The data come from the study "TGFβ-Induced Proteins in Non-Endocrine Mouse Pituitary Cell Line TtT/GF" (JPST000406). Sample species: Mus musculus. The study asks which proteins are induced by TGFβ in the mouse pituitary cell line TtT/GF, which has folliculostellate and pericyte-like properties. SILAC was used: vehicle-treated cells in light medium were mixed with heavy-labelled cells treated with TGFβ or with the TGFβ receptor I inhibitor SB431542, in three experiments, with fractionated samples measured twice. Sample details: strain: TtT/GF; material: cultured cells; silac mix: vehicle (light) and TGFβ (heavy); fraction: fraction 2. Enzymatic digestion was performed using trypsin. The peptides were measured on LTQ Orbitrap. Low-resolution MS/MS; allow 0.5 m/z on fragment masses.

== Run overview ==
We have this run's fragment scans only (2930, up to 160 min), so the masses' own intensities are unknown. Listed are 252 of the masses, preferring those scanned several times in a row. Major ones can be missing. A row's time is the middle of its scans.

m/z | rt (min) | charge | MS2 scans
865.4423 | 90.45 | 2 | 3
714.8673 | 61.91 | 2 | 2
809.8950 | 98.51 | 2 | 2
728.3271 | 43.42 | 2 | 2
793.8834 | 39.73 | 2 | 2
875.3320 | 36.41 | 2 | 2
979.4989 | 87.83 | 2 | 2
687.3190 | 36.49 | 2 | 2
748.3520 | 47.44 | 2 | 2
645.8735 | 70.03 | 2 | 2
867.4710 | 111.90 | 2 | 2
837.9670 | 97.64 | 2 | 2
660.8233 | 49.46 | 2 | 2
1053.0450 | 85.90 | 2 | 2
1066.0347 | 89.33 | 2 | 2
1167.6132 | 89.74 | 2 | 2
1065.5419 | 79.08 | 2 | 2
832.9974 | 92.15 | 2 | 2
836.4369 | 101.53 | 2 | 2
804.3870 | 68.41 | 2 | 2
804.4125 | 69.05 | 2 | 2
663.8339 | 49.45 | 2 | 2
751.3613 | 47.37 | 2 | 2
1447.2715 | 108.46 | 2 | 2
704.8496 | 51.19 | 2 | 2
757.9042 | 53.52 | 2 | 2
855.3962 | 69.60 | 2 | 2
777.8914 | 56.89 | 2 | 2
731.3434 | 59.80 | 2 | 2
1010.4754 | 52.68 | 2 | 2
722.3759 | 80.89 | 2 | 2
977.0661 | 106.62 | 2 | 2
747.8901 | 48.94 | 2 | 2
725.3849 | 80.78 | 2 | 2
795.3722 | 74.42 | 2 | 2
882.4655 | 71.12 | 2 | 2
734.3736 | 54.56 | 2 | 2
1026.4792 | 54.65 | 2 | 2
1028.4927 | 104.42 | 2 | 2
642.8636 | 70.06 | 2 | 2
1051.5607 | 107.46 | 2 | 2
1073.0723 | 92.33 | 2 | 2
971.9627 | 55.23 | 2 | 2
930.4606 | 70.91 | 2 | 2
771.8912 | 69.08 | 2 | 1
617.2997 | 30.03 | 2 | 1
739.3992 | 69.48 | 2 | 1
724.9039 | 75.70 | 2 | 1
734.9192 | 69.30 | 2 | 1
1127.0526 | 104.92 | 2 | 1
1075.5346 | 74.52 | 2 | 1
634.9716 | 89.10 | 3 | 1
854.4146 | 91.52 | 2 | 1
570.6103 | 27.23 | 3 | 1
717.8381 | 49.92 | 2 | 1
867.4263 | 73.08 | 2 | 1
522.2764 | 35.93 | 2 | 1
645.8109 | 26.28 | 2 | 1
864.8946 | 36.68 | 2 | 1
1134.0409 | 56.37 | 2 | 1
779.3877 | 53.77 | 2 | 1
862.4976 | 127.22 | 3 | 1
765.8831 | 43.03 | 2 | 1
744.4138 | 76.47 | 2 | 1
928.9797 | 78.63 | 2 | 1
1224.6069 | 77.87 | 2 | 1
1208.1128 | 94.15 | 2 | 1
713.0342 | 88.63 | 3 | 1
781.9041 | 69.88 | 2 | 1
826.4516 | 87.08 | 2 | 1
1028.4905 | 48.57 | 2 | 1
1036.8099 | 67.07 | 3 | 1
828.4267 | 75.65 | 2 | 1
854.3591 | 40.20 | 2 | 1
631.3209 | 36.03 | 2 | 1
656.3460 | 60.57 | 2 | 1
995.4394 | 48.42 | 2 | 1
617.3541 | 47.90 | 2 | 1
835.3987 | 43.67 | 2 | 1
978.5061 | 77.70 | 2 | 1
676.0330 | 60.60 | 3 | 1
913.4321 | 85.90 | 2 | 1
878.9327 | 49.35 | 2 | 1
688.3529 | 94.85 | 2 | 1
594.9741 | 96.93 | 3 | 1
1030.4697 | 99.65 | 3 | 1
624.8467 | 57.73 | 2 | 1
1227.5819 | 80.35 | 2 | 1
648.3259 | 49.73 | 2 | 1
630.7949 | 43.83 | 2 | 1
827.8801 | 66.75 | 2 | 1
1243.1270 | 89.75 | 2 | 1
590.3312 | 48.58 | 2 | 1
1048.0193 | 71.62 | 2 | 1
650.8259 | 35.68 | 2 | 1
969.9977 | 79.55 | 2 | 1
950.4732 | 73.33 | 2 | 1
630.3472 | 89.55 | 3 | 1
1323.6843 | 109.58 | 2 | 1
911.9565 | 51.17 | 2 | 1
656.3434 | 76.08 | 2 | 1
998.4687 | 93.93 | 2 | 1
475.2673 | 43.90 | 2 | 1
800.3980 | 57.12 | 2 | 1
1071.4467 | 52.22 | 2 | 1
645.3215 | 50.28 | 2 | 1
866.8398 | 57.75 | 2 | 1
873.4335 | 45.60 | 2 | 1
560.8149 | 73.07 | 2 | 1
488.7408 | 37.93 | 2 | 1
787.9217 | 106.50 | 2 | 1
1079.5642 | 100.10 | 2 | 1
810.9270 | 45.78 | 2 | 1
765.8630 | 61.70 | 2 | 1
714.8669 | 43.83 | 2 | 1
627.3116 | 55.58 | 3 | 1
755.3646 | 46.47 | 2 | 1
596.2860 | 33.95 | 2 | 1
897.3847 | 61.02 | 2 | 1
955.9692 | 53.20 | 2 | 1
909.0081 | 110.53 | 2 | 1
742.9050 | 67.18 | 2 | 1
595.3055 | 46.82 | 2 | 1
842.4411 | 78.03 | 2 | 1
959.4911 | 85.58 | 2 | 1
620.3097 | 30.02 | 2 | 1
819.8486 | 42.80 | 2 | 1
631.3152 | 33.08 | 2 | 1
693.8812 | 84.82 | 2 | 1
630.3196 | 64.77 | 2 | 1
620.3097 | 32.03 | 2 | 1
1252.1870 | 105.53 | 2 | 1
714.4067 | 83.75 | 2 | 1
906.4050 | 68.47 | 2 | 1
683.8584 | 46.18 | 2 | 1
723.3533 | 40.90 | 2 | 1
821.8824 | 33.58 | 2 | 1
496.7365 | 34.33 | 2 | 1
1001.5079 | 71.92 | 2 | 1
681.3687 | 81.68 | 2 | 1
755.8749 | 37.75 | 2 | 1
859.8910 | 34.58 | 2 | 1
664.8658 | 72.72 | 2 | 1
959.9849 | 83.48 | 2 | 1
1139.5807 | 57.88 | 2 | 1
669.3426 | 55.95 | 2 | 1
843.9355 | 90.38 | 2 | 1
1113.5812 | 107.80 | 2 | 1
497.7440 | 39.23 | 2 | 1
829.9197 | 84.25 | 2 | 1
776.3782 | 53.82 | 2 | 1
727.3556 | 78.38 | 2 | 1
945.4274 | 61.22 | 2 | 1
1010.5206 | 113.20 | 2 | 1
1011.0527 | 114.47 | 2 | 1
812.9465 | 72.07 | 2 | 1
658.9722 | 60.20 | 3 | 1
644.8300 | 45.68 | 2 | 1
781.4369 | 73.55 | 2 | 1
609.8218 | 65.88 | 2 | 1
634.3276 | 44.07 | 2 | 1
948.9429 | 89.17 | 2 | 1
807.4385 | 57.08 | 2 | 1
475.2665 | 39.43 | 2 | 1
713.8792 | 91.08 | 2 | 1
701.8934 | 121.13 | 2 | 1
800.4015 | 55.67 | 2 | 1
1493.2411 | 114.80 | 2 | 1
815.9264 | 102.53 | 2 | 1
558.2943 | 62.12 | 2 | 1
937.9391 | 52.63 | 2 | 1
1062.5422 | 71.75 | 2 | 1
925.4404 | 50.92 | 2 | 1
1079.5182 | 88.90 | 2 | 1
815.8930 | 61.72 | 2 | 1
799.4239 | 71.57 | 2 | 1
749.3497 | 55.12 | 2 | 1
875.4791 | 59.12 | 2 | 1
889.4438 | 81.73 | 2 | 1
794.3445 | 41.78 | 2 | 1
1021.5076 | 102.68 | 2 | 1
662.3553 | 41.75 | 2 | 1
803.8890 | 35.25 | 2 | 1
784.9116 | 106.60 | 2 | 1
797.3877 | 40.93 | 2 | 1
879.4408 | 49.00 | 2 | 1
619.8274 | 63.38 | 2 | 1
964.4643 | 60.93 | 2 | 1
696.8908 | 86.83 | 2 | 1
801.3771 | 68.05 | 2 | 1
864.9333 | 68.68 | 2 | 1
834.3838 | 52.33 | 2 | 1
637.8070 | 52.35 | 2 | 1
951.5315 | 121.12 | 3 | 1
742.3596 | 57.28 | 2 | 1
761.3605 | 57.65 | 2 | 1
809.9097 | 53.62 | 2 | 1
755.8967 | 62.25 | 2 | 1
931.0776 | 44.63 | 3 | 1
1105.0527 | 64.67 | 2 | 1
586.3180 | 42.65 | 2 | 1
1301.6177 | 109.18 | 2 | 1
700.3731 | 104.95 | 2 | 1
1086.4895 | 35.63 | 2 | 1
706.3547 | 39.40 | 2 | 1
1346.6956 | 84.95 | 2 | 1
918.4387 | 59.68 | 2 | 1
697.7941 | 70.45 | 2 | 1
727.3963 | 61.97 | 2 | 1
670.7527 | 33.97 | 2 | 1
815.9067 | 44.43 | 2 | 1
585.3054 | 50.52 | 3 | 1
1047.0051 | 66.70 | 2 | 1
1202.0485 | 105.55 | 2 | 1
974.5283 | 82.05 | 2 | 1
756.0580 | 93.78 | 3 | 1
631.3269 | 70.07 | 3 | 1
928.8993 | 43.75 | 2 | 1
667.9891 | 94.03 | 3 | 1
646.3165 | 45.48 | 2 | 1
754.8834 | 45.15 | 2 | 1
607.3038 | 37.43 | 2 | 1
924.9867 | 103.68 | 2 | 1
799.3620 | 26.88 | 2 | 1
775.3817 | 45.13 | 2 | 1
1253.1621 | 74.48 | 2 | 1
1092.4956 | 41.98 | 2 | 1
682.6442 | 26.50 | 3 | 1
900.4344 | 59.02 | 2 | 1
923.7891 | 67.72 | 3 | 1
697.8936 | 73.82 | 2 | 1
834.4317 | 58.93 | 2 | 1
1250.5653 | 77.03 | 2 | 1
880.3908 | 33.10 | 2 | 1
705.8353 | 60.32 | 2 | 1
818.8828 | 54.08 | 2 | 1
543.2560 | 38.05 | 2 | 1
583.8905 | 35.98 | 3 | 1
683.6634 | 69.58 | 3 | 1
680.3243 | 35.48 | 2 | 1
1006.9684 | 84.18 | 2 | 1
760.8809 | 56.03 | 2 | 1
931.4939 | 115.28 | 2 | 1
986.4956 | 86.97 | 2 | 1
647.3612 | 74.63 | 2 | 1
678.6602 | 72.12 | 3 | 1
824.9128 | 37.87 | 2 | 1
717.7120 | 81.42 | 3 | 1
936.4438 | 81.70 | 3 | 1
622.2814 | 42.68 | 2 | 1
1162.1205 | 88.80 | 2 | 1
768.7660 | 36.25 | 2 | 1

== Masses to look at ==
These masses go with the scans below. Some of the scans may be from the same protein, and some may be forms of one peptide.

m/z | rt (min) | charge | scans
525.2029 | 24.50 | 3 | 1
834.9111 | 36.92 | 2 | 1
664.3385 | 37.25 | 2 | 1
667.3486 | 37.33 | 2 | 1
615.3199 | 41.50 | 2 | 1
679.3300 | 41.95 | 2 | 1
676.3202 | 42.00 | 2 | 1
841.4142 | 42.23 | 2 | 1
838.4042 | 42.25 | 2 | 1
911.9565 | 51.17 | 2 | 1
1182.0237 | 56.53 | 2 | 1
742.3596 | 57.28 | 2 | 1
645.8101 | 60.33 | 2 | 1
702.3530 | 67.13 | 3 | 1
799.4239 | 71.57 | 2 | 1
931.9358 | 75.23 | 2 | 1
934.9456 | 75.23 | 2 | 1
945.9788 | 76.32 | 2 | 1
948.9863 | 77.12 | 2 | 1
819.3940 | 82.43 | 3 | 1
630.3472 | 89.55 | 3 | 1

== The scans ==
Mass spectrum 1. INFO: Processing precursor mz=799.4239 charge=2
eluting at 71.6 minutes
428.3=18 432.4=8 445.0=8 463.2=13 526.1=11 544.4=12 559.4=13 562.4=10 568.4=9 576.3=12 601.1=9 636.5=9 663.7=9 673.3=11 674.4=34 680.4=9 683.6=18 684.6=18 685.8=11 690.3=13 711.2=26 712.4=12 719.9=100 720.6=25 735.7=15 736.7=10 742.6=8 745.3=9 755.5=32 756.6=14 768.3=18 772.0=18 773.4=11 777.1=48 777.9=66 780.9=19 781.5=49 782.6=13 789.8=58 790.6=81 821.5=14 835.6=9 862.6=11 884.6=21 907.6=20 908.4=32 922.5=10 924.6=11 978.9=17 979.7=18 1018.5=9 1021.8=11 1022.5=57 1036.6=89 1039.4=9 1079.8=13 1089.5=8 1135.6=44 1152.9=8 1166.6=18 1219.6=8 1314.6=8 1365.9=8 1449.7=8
Peptide matches:
  TMTEVGGSVEDLILK[Label:13C(6)] (secure, 99%)
From: Cathepsin D (Ctsd, P18242)
What each peak is:
1036.6 → y10+
790.6 → p-H2O++
1135.6 → y11+
683.6 → y13++
979.7 → y9+
463.2 → b4+
862.6 → b9+
922.5 → y8+
562.4 → b5+
601.1 → b6-H2O+
1018.5 → y10-H2O+
568.4 → y11++
745.3 → b8-H2O+
835.6 → y7+
1219.6 → b12+
1365.9 → y13+
1314.6 → b13-H2O+
445.0 → b4-H2O+

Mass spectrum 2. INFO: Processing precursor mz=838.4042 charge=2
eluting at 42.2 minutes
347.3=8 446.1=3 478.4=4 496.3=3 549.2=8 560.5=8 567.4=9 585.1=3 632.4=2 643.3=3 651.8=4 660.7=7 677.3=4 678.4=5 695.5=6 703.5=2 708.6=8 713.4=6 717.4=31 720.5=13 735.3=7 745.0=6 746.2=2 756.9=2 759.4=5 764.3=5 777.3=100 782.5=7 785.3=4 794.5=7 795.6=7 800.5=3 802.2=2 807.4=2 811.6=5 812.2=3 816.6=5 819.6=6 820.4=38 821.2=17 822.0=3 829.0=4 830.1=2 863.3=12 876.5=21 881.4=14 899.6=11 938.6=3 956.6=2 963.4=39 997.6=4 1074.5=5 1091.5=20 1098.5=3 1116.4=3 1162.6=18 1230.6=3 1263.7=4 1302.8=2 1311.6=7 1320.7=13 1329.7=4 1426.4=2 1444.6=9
Peptide matches:
  EILGTAQSVGC[Carbamidomethyl]NVDGR (secure, 99%)
From: Large ribosomal subunit protein uL11 (Rpl12, P35979)
What each peak is:
777.3 → y7+
963.4 → y9+
717.4 → y14++
876.5 → y8+
1091.5 → y10+
1162.6 → y11+
881.4 → b9-H2O+
1320.7 → y13+
720.5 → y6+
899.6 → b9+
1444.6 → b14+
567.4 → b6-H2O+
708.6 → y14-H2O++
560.5 → y5+
347.3 → y3+
782.5 → b8-H2O+
1311.6 → b13-H2O+
695.5 → b7-H2O+
713.4 → b7+
759.4 → y7-H2O+
1074.5 → y10-NH3+
1329.7 → b13+
1263.7 → y12+
496.3 → b5-H2O+
938.6 → b10-H2O+
446.1 → y4+
800.5 → b8+
1098.5 → b11-H2O+
1230.6 → b12+
632.4 → y12++
956.6 → b10+

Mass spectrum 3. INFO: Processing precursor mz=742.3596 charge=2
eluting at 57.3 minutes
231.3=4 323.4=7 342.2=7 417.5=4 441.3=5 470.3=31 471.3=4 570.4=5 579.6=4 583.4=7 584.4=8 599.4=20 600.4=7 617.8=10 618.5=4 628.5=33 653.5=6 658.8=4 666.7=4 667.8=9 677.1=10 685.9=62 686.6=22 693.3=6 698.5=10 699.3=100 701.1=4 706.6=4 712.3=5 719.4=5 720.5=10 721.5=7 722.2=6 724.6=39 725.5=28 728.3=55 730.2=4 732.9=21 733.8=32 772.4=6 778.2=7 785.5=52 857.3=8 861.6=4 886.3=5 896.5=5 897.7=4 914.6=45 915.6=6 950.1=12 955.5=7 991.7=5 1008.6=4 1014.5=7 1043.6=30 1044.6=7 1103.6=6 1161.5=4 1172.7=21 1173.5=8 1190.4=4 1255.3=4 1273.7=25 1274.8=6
Peptide matches:
  LPTEEEWEFAAR[Label:13C(6)] (secure, 99%)
From: Inactive C-alpha-formylglycine-generating enzyme 2 (Sumf2, Q8BPG6)
What each peak is:
699.3 → b6+
685.9 → y11++
785.5 → y6+
914.6 → y7+
628.5 → y10-H2O++
733.8 → p-H2O++
470.3 → y4+
1043.6 → y8+
1273.7 → y10+
1172.7 → y9+
599.4 → y5+
677.1 → y11-H2O++
1173.5 → y9+ isotope
1014.5 → b8+
1044.6 → y8+ isotope
600.4 → y5+ isotope
323.4 → y3+
915.6 → y7+ isotope
1274.8 → y10+ isotope
441.3 → b4+
896.5 → y7-H2O+
570.4 → b5+
471.3 → y4+ isotope
897.7 → y7-H2O+ isotope

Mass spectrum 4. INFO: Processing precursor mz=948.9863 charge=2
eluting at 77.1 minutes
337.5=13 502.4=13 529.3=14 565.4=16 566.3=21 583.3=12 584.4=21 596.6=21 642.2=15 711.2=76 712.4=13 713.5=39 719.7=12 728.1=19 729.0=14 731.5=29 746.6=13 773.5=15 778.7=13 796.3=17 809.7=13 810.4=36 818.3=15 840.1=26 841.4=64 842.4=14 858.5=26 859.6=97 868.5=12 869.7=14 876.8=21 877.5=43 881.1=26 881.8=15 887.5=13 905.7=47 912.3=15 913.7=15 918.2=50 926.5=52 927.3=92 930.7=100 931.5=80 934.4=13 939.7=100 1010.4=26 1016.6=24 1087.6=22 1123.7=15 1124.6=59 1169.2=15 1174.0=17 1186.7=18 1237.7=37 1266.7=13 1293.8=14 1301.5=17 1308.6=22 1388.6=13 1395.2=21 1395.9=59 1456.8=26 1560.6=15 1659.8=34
Peptide matches:
  FALGISAINEAVDSGDVGR[Label:13C(6)] (secure, 99%)
From: Ras GTPase-activating-like protein IQGAP1 (Iqgap1, Q9JKF1)
What each peak is:
939.7 → p-H2O++
711.2 → y7+
1124.6 → y11+
1395.9 → y14+
1237.7 → y12+
810.4 → y8+
1659.8 → b17+
1010.4 → y10+
840.1 → y17++
1016.6 → b10+
1308.6 → y13+
1087.6 → b11+
1186.7 → b12+
1301.5 → b13+
1560.6 → b16+
773.5 → b8+
642.2 → b7-H2O+
887.5 → b9+
1388.6 → b14+
502.4 → b5+

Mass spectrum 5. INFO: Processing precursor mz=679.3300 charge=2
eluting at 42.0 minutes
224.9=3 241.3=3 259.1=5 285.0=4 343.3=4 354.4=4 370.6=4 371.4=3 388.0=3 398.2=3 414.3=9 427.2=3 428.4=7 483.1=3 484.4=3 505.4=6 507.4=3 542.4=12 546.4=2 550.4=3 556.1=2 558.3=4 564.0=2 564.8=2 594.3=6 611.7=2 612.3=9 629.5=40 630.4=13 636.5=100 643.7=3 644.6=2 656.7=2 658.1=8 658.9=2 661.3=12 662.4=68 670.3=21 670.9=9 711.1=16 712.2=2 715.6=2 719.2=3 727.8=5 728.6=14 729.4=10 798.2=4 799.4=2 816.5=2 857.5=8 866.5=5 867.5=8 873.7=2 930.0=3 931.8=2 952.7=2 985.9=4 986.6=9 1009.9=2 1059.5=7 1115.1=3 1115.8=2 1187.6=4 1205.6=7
Peptide matches:
  ELEEEVSNFQK[Label:13C(6)] (secure, 99%)
From: Septin-11 (Septin11, Q8C1B7)
What each peak is:
629.5 → y5+
670.3 → p-H2O++
728.6 → y6+
630.4 → b5+
542.4 → y4+
986.6 → y8+
612.3 → b5-H2O+
857.5 → y7+
428.4 → y3+
1059.5 → b9-H2O+
1205.6 → b10+
1187.6 → b10-H2O+
816.5 → b7+
1115.8 → y9+

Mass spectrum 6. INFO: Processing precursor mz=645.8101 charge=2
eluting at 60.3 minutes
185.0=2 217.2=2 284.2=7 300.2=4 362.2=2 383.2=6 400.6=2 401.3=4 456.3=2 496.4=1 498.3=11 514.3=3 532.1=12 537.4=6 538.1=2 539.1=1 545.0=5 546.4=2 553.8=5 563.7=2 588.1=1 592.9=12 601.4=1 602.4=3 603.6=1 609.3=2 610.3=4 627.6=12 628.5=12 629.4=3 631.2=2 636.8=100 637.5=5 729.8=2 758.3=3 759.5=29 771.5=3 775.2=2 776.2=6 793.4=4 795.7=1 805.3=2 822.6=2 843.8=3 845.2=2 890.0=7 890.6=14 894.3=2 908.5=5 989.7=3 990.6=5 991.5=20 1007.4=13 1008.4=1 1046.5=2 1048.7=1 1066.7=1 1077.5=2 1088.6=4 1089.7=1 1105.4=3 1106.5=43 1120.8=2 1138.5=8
Peptide matches:
  ALDTMNFDVMK[Label:13C(6)] (secure, 99%)
From: a variant or close relative of Polyadenylate-binding protein 1 (Pabpc1, P29341)
What each peak is:
636.8 → p-H2O++
1106.5 → y9+
759.5 → y6+
991.5 → y8+
890.6 → y7+
1007.4 → b9+
532.1 → b5+
498.3 → y4+
1138.5 → b10+
284.2 → y2+
553.8 → y9++
908.5 → b8+
1088.6 → y9-H2O+
793.4 → b7+
300.2 → b3+
401.3 → b4+
610.3 → y10++
514.3 → b5-H2O+
1008.4 → b9+ isotope
1089.7 → y9-H2O+ isotope

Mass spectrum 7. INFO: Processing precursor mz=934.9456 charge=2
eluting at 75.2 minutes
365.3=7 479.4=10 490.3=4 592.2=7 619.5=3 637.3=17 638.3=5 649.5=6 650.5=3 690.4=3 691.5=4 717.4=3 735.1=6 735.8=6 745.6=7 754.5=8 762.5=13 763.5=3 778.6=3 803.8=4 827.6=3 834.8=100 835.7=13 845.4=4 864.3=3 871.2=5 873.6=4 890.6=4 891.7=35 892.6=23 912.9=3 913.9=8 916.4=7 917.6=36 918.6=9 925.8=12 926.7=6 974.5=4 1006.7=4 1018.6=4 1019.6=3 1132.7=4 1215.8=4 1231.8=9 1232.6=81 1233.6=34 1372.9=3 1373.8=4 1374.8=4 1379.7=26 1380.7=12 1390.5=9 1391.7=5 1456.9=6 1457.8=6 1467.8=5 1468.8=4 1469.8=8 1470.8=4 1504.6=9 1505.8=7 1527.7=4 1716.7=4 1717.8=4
Peptide matches:
  FDVQFPENNWINPDK[Label:13C(6)] (secure, 99%)
From: DnaJ homolog subfamily A member 2 (Dnaja2, Q9QYJ0)
What each peak is:
1232.6 → y10+
1233.6 → y10+ isotope
1379.7 → y11+
637.3 → b5+
925.8 → p-H2O++
1380.7 → y11+ isotope
479.4 → y4+
1390.5 → b11+
1504.6 → b12+
754.5 → y12++
592.2 → y5+
1505.8 → b12+ isotope
365.3 → y3+
1391.7 → b11+ isotope
638.3 → b5+ isotope
1717.8 → b14+ isotope
490.3 → b4+
1373.8 → b11-NH3+
1006.7 → y8+
1716.7 → b14+
1374.8 → b11-NH3+ isotope
845.4 → b7-H2O+
690.4 → y11++
778.6 → y6+
717.4 → b6-NH3+

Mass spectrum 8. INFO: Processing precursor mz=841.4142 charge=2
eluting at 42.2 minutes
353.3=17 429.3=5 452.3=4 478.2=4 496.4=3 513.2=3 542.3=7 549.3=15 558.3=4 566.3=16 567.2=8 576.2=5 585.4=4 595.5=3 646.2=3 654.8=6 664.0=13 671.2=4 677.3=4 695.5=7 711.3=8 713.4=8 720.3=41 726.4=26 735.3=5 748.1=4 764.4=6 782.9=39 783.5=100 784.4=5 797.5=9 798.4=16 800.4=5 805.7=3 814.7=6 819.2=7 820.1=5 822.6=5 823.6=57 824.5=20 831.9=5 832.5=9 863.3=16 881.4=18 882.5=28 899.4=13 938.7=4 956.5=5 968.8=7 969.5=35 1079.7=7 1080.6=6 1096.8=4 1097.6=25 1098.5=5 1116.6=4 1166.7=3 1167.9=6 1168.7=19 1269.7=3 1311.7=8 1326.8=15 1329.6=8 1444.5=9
Compared with scan 2, the neutral mass is about 6.02 Da heavier. Recurring here: that scan's b7+, b8+, b9+, b10+, b13+ and b14+. Shifted by that mass: scan 2's y3+ to 353.3, y4+ to 452.3, y5+ to 566.3, y6+ to 726.4, y7+ to 783.5.
Peptide matches:
  EILGTAQSVGC[Carbamidomethyl]NVDGR[Label:13C(6)] (secure, 99%)
From: Large ribosomal subunit protein uL11 (Rpl12, P35979)
What each peak is:
783.5 → y7+
720.3 → y14++
969.5 → y9+
882.5 → y8+
726.4 → y6+
1097.6 → y10+
1168.7 → y11+
881.4 → b9-H2O+
353.3 → y3+
566.3 → y5+
549.3 → y5-NH3+ or y10++
1326.8 → y13+
899.4 → b9+
664.0 → y13++
1444.5 → b14+
832.5 → p-H2O++
713.4 → b7+
1329.6 → b13+
1311.7 → b13-H2O+
695.5 → b7-H2O+
800.4 → b8+
784.4 → y7+ isotope
956.5 → b10+
452.3 → y4+
938.7 → b10-H2O+
1116.6 → b11+
585.4 → b6+
1269.7 → y12+
496.4 → b5-H2O+

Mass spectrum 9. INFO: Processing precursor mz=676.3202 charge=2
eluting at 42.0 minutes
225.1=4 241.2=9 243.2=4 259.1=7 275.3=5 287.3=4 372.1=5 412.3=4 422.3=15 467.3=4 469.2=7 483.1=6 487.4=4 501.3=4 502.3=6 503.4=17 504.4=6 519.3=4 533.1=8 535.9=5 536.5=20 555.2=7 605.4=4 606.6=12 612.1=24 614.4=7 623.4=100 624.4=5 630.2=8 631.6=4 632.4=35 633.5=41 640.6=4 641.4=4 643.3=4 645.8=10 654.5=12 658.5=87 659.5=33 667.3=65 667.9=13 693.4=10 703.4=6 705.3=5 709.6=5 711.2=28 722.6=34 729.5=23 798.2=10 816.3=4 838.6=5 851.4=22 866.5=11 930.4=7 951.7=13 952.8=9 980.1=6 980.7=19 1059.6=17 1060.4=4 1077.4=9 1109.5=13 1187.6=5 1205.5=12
Against scan 5, this peptide measures about 6.02 Da lighter. The peaks in common include scan 5's b5+, b7+ and b10+. Shifted by that mass: that scan's y3+ to 422.3, y4+ to 536.5, y5+ to 623.4, y6+ to 722.6, y7+ to 851.4.
Peptide matches:
  ELEEEVSNFQK (secure, 99%)
From: Septin-11 (Septin11, Q8C1B7)
What each peak is:
623.4 → y5+
667.3 → p-H2O++
722.6 → y6+
612.1 → y10++
729.5 → b6+
851.4 → y7+
536.5 → y4+
980.7 → y8+
1059.6 → b9-H2O+
422.3 → y3+
1109.5 → y9+
1205.5 → b10+
1077.4 → b9+
630.2 → b5+
930.4 → b8+
372.1 → b3+
705.3 → y6-NH3+
624.4 → y5+ isotope
275.3 → y2+
1187.6 → b10-H2O+
816.3 → b7+
501.3 → b4+
243.2 → b2+
225.1 → b2-H2O+
605.4 → y5-H2O+
519.3 → y4-NH3+

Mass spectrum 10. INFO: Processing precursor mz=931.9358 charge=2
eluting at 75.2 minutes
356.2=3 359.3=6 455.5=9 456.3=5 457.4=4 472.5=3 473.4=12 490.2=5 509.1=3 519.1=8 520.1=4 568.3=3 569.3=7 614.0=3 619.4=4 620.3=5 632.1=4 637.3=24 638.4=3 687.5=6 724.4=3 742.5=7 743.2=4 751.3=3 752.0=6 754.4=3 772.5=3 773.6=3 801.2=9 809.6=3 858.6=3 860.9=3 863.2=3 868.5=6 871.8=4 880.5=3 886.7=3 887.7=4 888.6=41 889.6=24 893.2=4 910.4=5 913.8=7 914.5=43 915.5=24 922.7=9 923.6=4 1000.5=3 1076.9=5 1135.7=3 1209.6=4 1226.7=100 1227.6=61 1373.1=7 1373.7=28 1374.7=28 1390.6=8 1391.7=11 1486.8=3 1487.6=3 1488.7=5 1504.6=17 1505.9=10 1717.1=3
Against scan 7, this peptide measures about 6.02 Da lighter. Recurring here: scan 7's b4+, b5+, b11+ and b12+. Moved by the same mass: that scan's y3+ to 359.3, y6+ to 772.5, y8+ to 1000.5, y10+ to 1226.7, y11+ to 1373.7.
Peptide matches:
  FDVQFPENNWINPDK (secure, 99%)
From: DnaJ homolog subfamily A member 2 (Dnaja2, Q9QYJ0)
What each peak is:
1226.7 → y10+
1227.6 → y10+ isotope
1374.7 → y11+ isotope
1373.7 → y11+
637.3 → b5+
1504.6 → b12+
473.4 → y4+ or b4-NH3+
801.2 → y13++
922.7 → p-H2O++
1390.6 → b11+
569.3 → y5-NH3+
687.5 → y11++
868.5 → y7-H2O+
359.3 → y3+
490.2 → b4+
620.3 → b5-NH3+
1209.6 → y10-NH3+
619.4 → b5-H2O+
858.6 → y14++
1000.5 → y8+
568.3 → y5-H2O+
638.4 → b5+ isotope
1486.8 → b12-H2O+
614.0 → y10++
886.7 → y7+
754.4 → y6-H2O+
472.5 → b4-H2O+
772.5 → y6+

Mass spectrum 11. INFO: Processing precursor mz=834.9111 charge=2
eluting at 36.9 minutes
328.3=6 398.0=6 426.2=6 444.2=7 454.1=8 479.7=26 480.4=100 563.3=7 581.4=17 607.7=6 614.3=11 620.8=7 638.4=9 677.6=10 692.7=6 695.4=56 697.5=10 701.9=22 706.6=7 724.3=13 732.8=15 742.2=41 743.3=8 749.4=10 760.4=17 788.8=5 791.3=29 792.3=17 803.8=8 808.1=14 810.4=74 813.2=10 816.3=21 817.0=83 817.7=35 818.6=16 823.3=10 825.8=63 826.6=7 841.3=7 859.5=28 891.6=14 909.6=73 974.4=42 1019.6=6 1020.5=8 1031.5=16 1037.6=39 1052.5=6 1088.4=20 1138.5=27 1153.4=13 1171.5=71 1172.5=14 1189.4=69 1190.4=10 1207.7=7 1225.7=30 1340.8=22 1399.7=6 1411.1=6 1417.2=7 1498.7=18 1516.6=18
Peptide matches:
  VSAADSTQVDGGTPMVK[Label:13C(6)] (secure, 99%)
From: Band 4.1-like protein 1 (Epb41l1, Q9Z2H5)
What each peak is:
480.4 → y4+
810.4 → y8+
909.6 → y9+
1171.5 → b13-H2O+
1189.4 → b13+
825.8 → p-H2O++
695.4 → y7+
974.4 → b10+
742.2 → y15++
1037.6 → y10+
1225.7 → y12+
859.5 → b9+
1138.5 → y11+
1340.8 → y13+
1088.4 → b12+
1516.6 → b16+
1498.7 → b16-H2O+
760.4 → b8+
581.4 → y5+
1031.5 → b11+
891.6 → y9-H2O+
614.3 → b7-H2O+
1190.4 → b13+ isotope
697.5 → y14-H2O++
677.6 → y7-H2O+
638.4 → y6+
1020.5 → y10-NH3+
706.6 → y14++
444.2 → b5+
1207.7 → y12-H2O+
841.3 → b9-H2O+
563.3 → y5-H2O+
426.2 → b5-H2O+
1019.6 → y10-H2O+
1399.7 → b15-H2O+

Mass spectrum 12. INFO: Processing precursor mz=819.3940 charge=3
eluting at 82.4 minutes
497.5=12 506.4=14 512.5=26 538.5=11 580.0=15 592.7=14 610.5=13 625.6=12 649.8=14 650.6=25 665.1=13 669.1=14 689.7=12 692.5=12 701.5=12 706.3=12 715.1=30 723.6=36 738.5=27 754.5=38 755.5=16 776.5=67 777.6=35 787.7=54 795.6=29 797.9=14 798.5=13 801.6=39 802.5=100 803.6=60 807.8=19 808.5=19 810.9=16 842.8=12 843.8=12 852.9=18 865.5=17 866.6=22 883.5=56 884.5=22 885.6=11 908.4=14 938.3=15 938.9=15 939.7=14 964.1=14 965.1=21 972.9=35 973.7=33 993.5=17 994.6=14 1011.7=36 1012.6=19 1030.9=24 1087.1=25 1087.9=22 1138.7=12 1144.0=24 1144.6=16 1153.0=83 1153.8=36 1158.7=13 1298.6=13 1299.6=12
Peptide matches:
  FVHLLDQSDQDFQEELDLMK[Label:13C(6)] (secure, 99%)
From: Ras GTPase-activating-like protein IQGAP1 (Iqgap1, Q9JKF1)
What each peak is:
802.5 → y13++
1153.0 → b19++
883.5 → y7+
787.7 → b13++
754.5 → y6+
723.6 → b12++
1011.7 → y8+
972.9 → b16++
512.5 → y4+
1087.1 → b18++
1030.9 → b17++
866.6 → y14++ or y7-NH3+
884.5 → y7+ isotope
1012.6 → y8+ isotope
865.5 → y7-H2O+
755.5 → y6+ isotope
580.0 → y9++
592.7 → b10++
649.8 → b11++
1298.6 → b11+
1158.7 → y9+
610.5 → b5+
625.6 → y5+
1299.6 → b11+ isotope
497.5 → b4+
701.5 → y11++

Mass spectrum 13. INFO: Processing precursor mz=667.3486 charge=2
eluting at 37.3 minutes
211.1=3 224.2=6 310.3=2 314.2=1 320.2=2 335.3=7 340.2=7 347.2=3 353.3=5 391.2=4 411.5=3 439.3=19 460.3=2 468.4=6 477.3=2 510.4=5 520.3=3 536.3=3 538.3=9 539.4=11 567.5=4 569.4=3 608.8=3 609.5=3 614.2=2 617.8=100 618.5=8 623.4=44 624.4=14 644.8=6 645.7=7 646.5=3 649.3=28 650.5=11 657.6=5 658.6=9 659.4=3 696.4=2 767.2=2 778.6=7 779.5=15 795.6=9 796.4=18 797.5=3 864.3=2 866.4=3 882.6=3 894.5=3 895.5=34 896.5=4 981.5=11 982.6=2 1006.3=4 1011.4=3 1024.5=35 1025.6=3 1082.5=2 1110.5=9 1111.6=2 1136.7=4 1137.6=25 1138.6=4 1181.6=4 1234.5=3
Peptide matches:
  VPLEVQEADEAK[Label:13C(6)] (secure, 99%)
From: Valine--tRNA ligase (Vars1, Q9Z1Q9)
What each peak is:
617.8 → y11++
1024.5 → y9+
895.5 → y8+
649.3 → b6-NH3+
1137.6 → y10+
439.3 → b4+
796.4 → y7+
779.5 → y7-NH3+
981.5 → b9+
650.5 → b6-NH3+ isotope
539.4 → y5+
658.6 → p-H2O++
795.6 → b7+
538.3 → b5+
1110.5 → b10+
468.4 → y4+
224.2 → y2+
510.4 → a5+
353.3 → y3+
1181.6 → b11+
896.5 → y8+ isotope
1138.6 → y10+ isotope
1025.6 → y9+ isotope
569.4 → y10++
866.4 → b8+
1234.5 → y11+
520.3 → b5-H2O+
797.5 → y7+ isotope
1111.6 → b10+ isotope
982.6 → b9+ isotope
310.3 → b3+

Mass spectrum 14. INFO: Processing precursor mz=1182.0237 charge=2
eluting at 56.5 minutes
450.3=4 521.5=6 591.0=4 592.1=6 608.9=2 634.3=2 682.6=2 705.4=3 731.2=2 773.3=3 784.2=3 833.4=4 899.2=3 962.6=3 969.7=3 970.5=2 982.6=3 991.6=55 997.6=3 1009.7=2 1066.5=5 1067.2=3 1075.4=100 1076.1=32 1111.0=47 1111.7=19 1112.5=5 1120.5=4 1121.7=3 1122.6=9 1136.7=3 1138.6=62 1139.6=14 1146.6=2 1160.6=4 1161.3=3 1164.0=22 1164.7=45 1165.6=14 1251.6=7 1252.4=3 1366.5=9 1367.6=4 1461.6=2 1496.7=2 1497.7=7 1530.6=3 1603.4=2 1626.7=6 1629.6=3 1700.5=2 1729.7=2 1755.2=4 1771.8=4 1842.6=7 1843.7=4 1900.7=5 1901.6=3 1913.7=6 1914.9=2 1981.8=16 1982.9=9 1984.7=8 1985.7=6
Peptide matches:
  AAAPAPEEEMDEC[Carbamidomethyl]EQALAAEPK[Label:13C(6)] (secure, 99%)
From: Elongation factor 1-gamma (Eef1g, Q9D8N0)
What each peak is:
1075.4 → y19++
991.6 → y17++
1111.0 → y20++
1981.8 → y17+
1366.5 → y12+
1122.6 → y10+
1982.9 → y17+ isotope
1984.7 → b19+
1842.6 → b17+
1251.6 → y11+
1497.7 → y13+
1985.7 → b19+ isotope
521.5 → y5+
1626.7 → y14+
1913.7 → b18+
833.4 → y8+
450.3 → y4+
1843.7 → b17+ isotope
1367.6 → y12+ isotope
997.6 → b10+
1252.4 → y11+ isotope
705.4 → y7+
1530.6 → b14+
962.6 → y9+
1729.7 → b16+
634.3 → y6+
1146.6 → y21++

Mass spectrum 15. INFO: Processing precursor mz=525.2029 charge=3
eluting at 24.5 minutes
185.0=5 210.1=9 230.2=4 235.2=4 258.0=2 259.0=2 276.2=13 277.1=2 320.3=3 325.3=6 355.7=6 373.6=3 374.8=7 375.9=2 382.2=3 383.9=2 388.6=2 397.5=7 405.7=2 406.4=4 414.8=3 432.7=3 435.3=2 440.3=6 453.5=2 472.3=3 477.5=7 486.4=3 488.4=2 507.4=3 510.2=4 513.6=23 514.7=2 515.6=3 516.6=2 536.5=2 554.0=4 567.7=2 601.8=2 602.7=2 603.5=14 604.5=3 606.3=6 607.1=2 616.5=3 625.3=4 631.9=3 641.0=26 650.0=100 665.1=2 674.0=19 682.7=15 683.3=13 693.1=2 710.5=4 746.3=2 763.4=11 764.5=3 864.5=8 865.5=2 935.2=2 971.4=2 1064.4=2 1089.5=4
Peptide matches:
  C[Carbamidomethyl]DPHEATC[Carbamidomethyl]YDDGK[Label:13C(6)] (secure, 99%)
From: Fibronectin (Fn1, P11276)
What each peak is:
650.0 → y11++
641.0 → y11-H2O++
674.0 → b11-H2O++
682.7 → b11++
603.5 → y5+
276.2 → b2+
763.4 → y6+
210.1 → y2+
864.5 → y7+
325.3 → y3+
440.3 → y4+
355.7 → b6++
406.4 → b7++
625.3 → b10++
510.2 → b4+
382.2 → y6++
486.4 → b8++
604.5 → y5+ isotope
432.7 → y7++
320.3 → b5++
764.5 → y6+ isotope
865.5 → y7+ isotope
971.4 → b8+
1064.4 → y9+

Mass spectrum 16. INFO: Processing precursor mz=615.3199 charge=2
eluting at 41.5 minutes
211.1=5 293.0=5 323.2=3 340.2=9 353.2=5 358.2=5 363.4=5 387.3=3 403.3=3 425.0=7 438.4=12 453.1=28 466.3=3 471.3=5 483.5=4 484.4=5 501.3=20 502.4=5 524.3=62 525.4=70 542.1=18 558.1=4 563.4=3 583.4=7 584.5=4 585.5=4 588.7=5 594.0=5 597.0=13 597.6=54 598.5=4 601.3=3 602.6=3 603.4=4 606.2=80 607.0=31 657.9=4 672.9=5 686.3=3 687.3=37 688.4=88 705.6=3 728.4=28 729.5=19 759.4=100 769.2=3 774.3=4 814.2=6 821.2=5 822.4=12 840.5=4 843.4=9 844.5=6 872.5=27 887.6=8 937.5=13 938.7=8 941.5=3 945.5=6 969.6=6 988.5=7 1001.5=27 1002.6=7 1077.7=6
Peptide matches:
  EVEIAYSDVAK[Label:13C(6)] (secure, 99%)
From: Chloride intracellular channel protein 4 (Clic4, Q9QYB1)
What each peak is:
759.4 → y7+
688.4 → y6+
606.2 → p-H2O++
525.4 → y5+
524.3 → b5-H2O+
872.5 → y8+
1001.5 → y9+
501.3 → y9++
542.1 → y10-H2O++ or b5+
438.4 → y4+
340.2 → b3-H2O+
988.5 → b9-H2O+
1002.6 → y9+ isotope
1077.7 → b10+
358.2 → b3+
211.1 → b2-H2O+
471.3 → b4+
774.3 → b7-H2O+
323.2 → y3+

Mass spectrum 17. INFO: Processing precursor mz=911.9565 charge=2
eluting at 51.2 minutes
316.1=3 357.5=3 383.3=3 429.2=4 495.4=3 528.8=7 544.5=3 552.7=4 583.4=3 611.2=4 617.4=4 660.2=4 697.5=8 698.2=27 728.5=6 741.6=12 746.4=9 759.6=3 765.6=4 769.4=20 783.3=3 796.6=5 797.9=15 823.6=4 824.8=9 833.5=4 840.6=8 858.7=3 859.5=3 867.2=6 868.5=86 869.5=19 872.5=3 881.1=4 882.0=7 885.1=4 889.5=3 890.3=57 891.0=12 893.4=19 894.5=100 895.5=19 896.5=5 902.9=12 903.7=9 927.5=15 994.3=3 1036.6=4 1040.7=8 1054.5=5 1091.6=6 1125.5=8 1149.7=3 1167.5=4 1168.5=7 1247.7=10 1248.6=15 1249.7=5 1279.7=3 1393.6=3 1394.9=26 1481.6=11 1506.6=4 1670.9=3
Peptide matches:
  VEISPEQLSAASTEAER[Label:13C(6)] (secure, 99%)
From: Lys-63-specific deubiquitinase BRCC36 (Brcc3, P46737)
What each peak is:
868.5 → a8+
698.2 → y6+
1394.9 → y13+
769.4 → y7+
927.5 → y9+
797.9 → y15++
902.9 → p-H2O++
741.6 → y14++
1481.6 → y14+
840.6 → y8+
1040.7 → y10+
1125.5 → b11+
1168.5 → y11+
1054.5 → b10+
429.2 → b4+
765.6 → b7-H2O+
611.2 → y5+
1036.6 → b10-H2O+
1279.7 → y12-H2O+
783.3 → b7+

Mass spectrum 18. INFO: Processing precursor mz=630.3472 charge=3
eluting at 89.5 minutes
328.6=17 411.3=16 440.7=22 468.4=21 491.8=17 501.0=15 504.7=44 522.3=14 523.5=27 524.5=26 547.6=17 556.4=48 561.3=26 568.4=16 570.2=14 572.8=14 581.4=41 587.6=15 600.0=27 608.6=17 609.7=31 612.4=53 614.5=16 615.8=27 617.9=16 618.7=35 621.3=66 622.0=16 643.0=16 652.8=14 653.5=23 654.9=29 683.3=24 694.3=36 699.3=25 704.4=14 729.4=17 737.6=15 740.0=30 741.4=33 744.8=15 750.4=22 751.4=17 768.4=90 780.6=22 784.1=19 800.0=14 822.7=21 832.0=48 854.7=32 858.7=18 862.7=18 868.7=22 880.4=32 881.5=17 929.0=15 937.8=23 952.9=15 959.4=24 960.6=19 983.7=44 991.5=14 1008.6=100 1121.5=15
Peptide matches:
  ILAIGLINEALDEGDAQK[Label:13C(6)] (secure, 99%)
From: Ras GTPase-activating-like protein IQGAP1 (Iqgap1, Q9JKF1)
What each peak is:
1008.6 → b10+
768.4 → y7+
832.0 → y16++
504.7 → b10++
581.4 → b6+
694.3 → b7+
618.7 → b12++
740.0 → y14++
654.9 → y12++
683.3 → b13++
653.5 → y6+
937.8 → b9+
750.4 → y7-H2O+
468.4 → b5+
411.3 → b4+

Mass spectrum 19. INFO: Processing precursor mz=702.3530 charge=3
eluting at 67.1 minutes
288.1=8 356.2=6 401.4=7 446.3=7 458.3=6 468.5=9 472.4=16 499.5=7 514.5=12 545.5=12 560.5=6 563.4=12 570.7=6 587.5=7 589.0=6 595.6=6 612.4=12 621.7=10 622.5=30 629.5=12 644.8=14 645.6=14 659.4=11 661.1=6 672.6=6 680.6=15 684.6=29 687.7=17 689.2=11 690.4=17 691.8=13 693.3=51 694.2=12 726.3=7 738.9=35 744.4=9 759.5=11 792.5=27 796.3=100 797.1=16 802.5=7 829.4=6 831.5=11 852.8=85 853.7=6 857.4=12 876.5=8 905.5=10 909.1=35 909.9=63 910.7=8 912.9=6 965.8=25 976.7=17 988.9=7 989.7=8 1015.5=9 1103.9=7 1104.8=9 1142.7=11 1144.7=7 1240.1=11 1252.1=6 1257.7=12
Peptide matches:
  SSILLDVK[Label:13C(6)]PWDDETDMTK[Label:13C(6)] (probable, 90%)
From: Elongation factor 1-beta (Eef1b, O70251)
What each peak is:
796.3 → y13++
852.8 → y14++
909.9 → y15++
738.9 → y12++
965.8 → y16++
514.5 → b5+
629.5 → b6+
689.2 → y11++
288.1 → b3+
401.4 → b4+

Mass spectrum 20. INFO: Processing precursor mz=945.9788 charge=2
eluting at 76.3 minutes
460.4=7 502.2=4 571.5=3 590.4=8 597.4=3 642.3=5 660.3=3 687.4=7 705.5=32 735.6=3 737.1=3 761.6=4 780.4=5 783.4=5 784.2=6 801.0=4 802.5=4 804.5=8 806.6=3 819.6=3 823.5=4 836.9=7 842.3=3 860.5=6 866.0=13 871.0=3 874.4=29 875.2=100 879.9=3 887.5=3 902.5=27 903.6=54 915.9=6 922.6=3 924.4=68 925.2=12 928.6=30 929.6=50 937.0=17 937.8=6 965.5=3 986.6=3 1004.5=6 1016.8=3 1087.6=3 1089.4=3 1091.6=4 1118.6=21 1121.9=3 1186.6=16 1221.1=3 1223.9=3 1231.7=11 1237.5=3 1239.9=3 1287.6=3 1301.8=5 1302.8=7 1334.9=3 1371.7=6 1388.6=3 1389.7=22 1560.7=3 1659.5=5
Compared with scan 4, the neutral mass is about 6.02 Da lighter. Shared peaks include that scan's b9+, b10+, b11+, b12+, b13+ and b16+. Shifted by that mass: that scan's y7+ to 705.5, y8+ to 804.5, y10+ to 1004.5, y11+ to 1118.6, y12+ to 1231.7.
Peptide matches:
  FALGISAINEAVDSGDVGR (secure, 99%)
From: Ras GTPase-activating-like protein IQGAP1 (Iqgap1, Q9JKF1)
What each peak is:
875.2 → y9+
705.5 → y7+
1389.7 → y14+
1118.6 → y11+
937.0 → p-H2O++
1186.6 → b12+
1231.7 → y12+
804.5 → y8+
590.4 → y6+
1302.8 → y13+
687.4 → y7-H2O+
1004.5 → y10+
642.3 → b7-H2O+
1301.8 → b13+
1016.8 → b10+
1087.6 → b11+
571.5 → b6-H2O+
1560.7 → b16+
660.3 → b7+
887.5 → b9+
986.6 → y10-H2O+

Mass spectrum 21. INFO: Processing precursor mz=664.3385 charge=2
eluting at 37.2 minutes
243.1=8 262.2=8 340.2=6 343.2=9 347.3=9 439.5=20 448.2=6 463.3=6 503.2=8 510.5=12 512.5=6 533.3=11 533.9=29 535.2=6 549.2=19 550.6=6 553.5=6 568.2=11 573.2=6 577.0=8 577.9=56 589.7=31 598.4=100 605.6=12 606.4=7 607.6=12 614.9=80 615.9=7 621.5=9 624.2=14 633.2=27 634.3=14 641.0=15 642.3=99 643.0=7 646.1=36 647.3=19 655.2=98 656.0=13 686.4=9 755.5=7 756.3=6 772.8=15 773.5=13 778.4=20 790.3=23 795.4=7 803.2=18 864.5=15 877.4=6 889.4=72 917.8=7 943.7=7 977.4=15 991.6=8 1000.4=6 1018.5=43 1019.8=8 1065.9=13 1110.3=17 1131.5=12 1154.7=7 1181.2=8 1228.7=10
Relative to scan 13, the neutral mass is about 6.02 Da lighter. Recurring here: scan 13's b7+ and b10+. Shifted by that mass: scan 13's y3+ to 347.3, y5+ to 533.3, y7+ to 790.3, y8+ to 889.4, y9+ to 1018.5.
Peptide matches:
  VPLEVQEADEAK (secure, 99%)
From: Valine--tRNA ligase (Vars1, Q9Z1Q9)
What each peak is:
655.2 → p-H2O++
614.9 → y11++
889.4 → y8+
1018.5 → y9+
790.3 → y7+
778.4 → b7-NH3+
1110.3 → b10+
1131.5 → y10+
533.3 → y5+
1228.7 → y11+
347.3 → y3+
795.4 → b7+
1000.4 → y9-H2O+

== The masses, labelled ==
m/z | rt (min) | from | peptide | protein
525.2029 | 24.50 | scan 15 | C[Carbamidomethyl]DPHEATC[Carbamidomethyl]YDDGK[Label:13C(6)] | Fn1
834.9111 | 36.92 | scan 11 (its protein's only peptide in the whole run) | VSAADSTQVDGGTPMVK[Label:13C(6)] | Epb41l1 (rests on one peptide)
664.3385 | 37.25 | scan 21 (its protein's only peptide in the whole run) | VPLEVQEADEAK | Vars1 (rests on one peptide)
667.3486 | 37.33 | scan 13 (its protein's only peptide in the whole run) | VPLEVQEADEAK[Label:13C(6)] | Vars1 (rests on one peptide)
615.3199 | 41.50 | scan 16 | EVEIAYSDVAK[Label:13C(6)] | Clic4
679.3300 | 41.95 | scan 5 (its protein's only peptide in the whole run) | ELEEEVSNFQK[Label:13C(6)] | Septin11 (rests on one peptide)
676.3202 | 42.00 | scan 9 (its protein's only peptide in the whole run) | ELEEEVSNFQK | Septin11 (rests on one peptide)
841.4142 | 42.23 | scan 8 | EILGTAQSVGC[Carbamidomethyl]NVDGR[Label:13C(6)] | Rpl12
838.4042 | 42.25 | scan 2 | EILGTAQSVGC[Carbamidomethyl]NVDGR | Rpl12
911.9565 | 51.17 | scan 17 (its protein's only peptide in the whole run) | VEISPEQLSAASTEAER[Label:13C(6)] | Brcc3 (rests on one peptide)
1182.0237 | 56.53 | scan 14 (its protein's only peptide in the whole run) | AAAPAPEEEMDEC[Carbamidomethyl]EQALAAEPK[Label:13C(6)] | Eef1g (rests on one peptide)
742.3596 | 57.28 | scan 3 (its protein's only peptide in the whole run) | LPTEEEWEFAAR[Label:13C(6)] | Sumf2 (rests on one peptide)
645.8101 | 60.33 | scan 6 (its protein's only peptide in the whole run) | ALDTMNFDVMK[Label:13C(6)] | a variant or close relative of Pabpc1 (rests on one peptide)
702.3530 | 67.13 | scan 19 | SSILLDVK[Label:13C(6)]PWDDETDMTK[Label:13C(6)] | Eef1b
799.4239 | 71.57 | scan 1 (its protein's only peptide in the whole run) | TMTEVGGSVEDLILK[Label:13C(6)] | Ctsd (rests on one peptide)
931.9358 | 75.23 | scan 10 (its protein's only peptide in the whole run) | FDVQFPENNWINPDK | Dnaja2 (rests on one peptide)
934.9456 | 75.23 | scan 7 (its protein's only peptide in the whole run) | FDVQFPENNWINPDK[Label:13C(6)] | Dnaja2 (rests on one peptide)
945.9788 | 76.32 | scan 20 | FALGISAINEAVDSGDVGR | Iqgap1
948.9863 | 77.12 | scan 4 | FALGISAINEAVDSGDVGR[Label:13C(6)] | Iqgap1
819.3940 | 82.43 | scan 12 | FVHLLDQSDQDFQEELDLMK[Label:13C(6)] | Iqgap1
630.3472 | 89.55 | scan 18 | ILAIGLINEALDEGDAQK[Label:13C(6)] | Iqgap1

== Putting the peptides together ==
- Scans 4, 12, 18 and 20: 3 peptides of Ras GTPase-activating-like protein IQGAP1 (Iqgap1, Q9JKF1). These scans cover residues 539-556, 623-641 and 872-891 of its 1657 residues.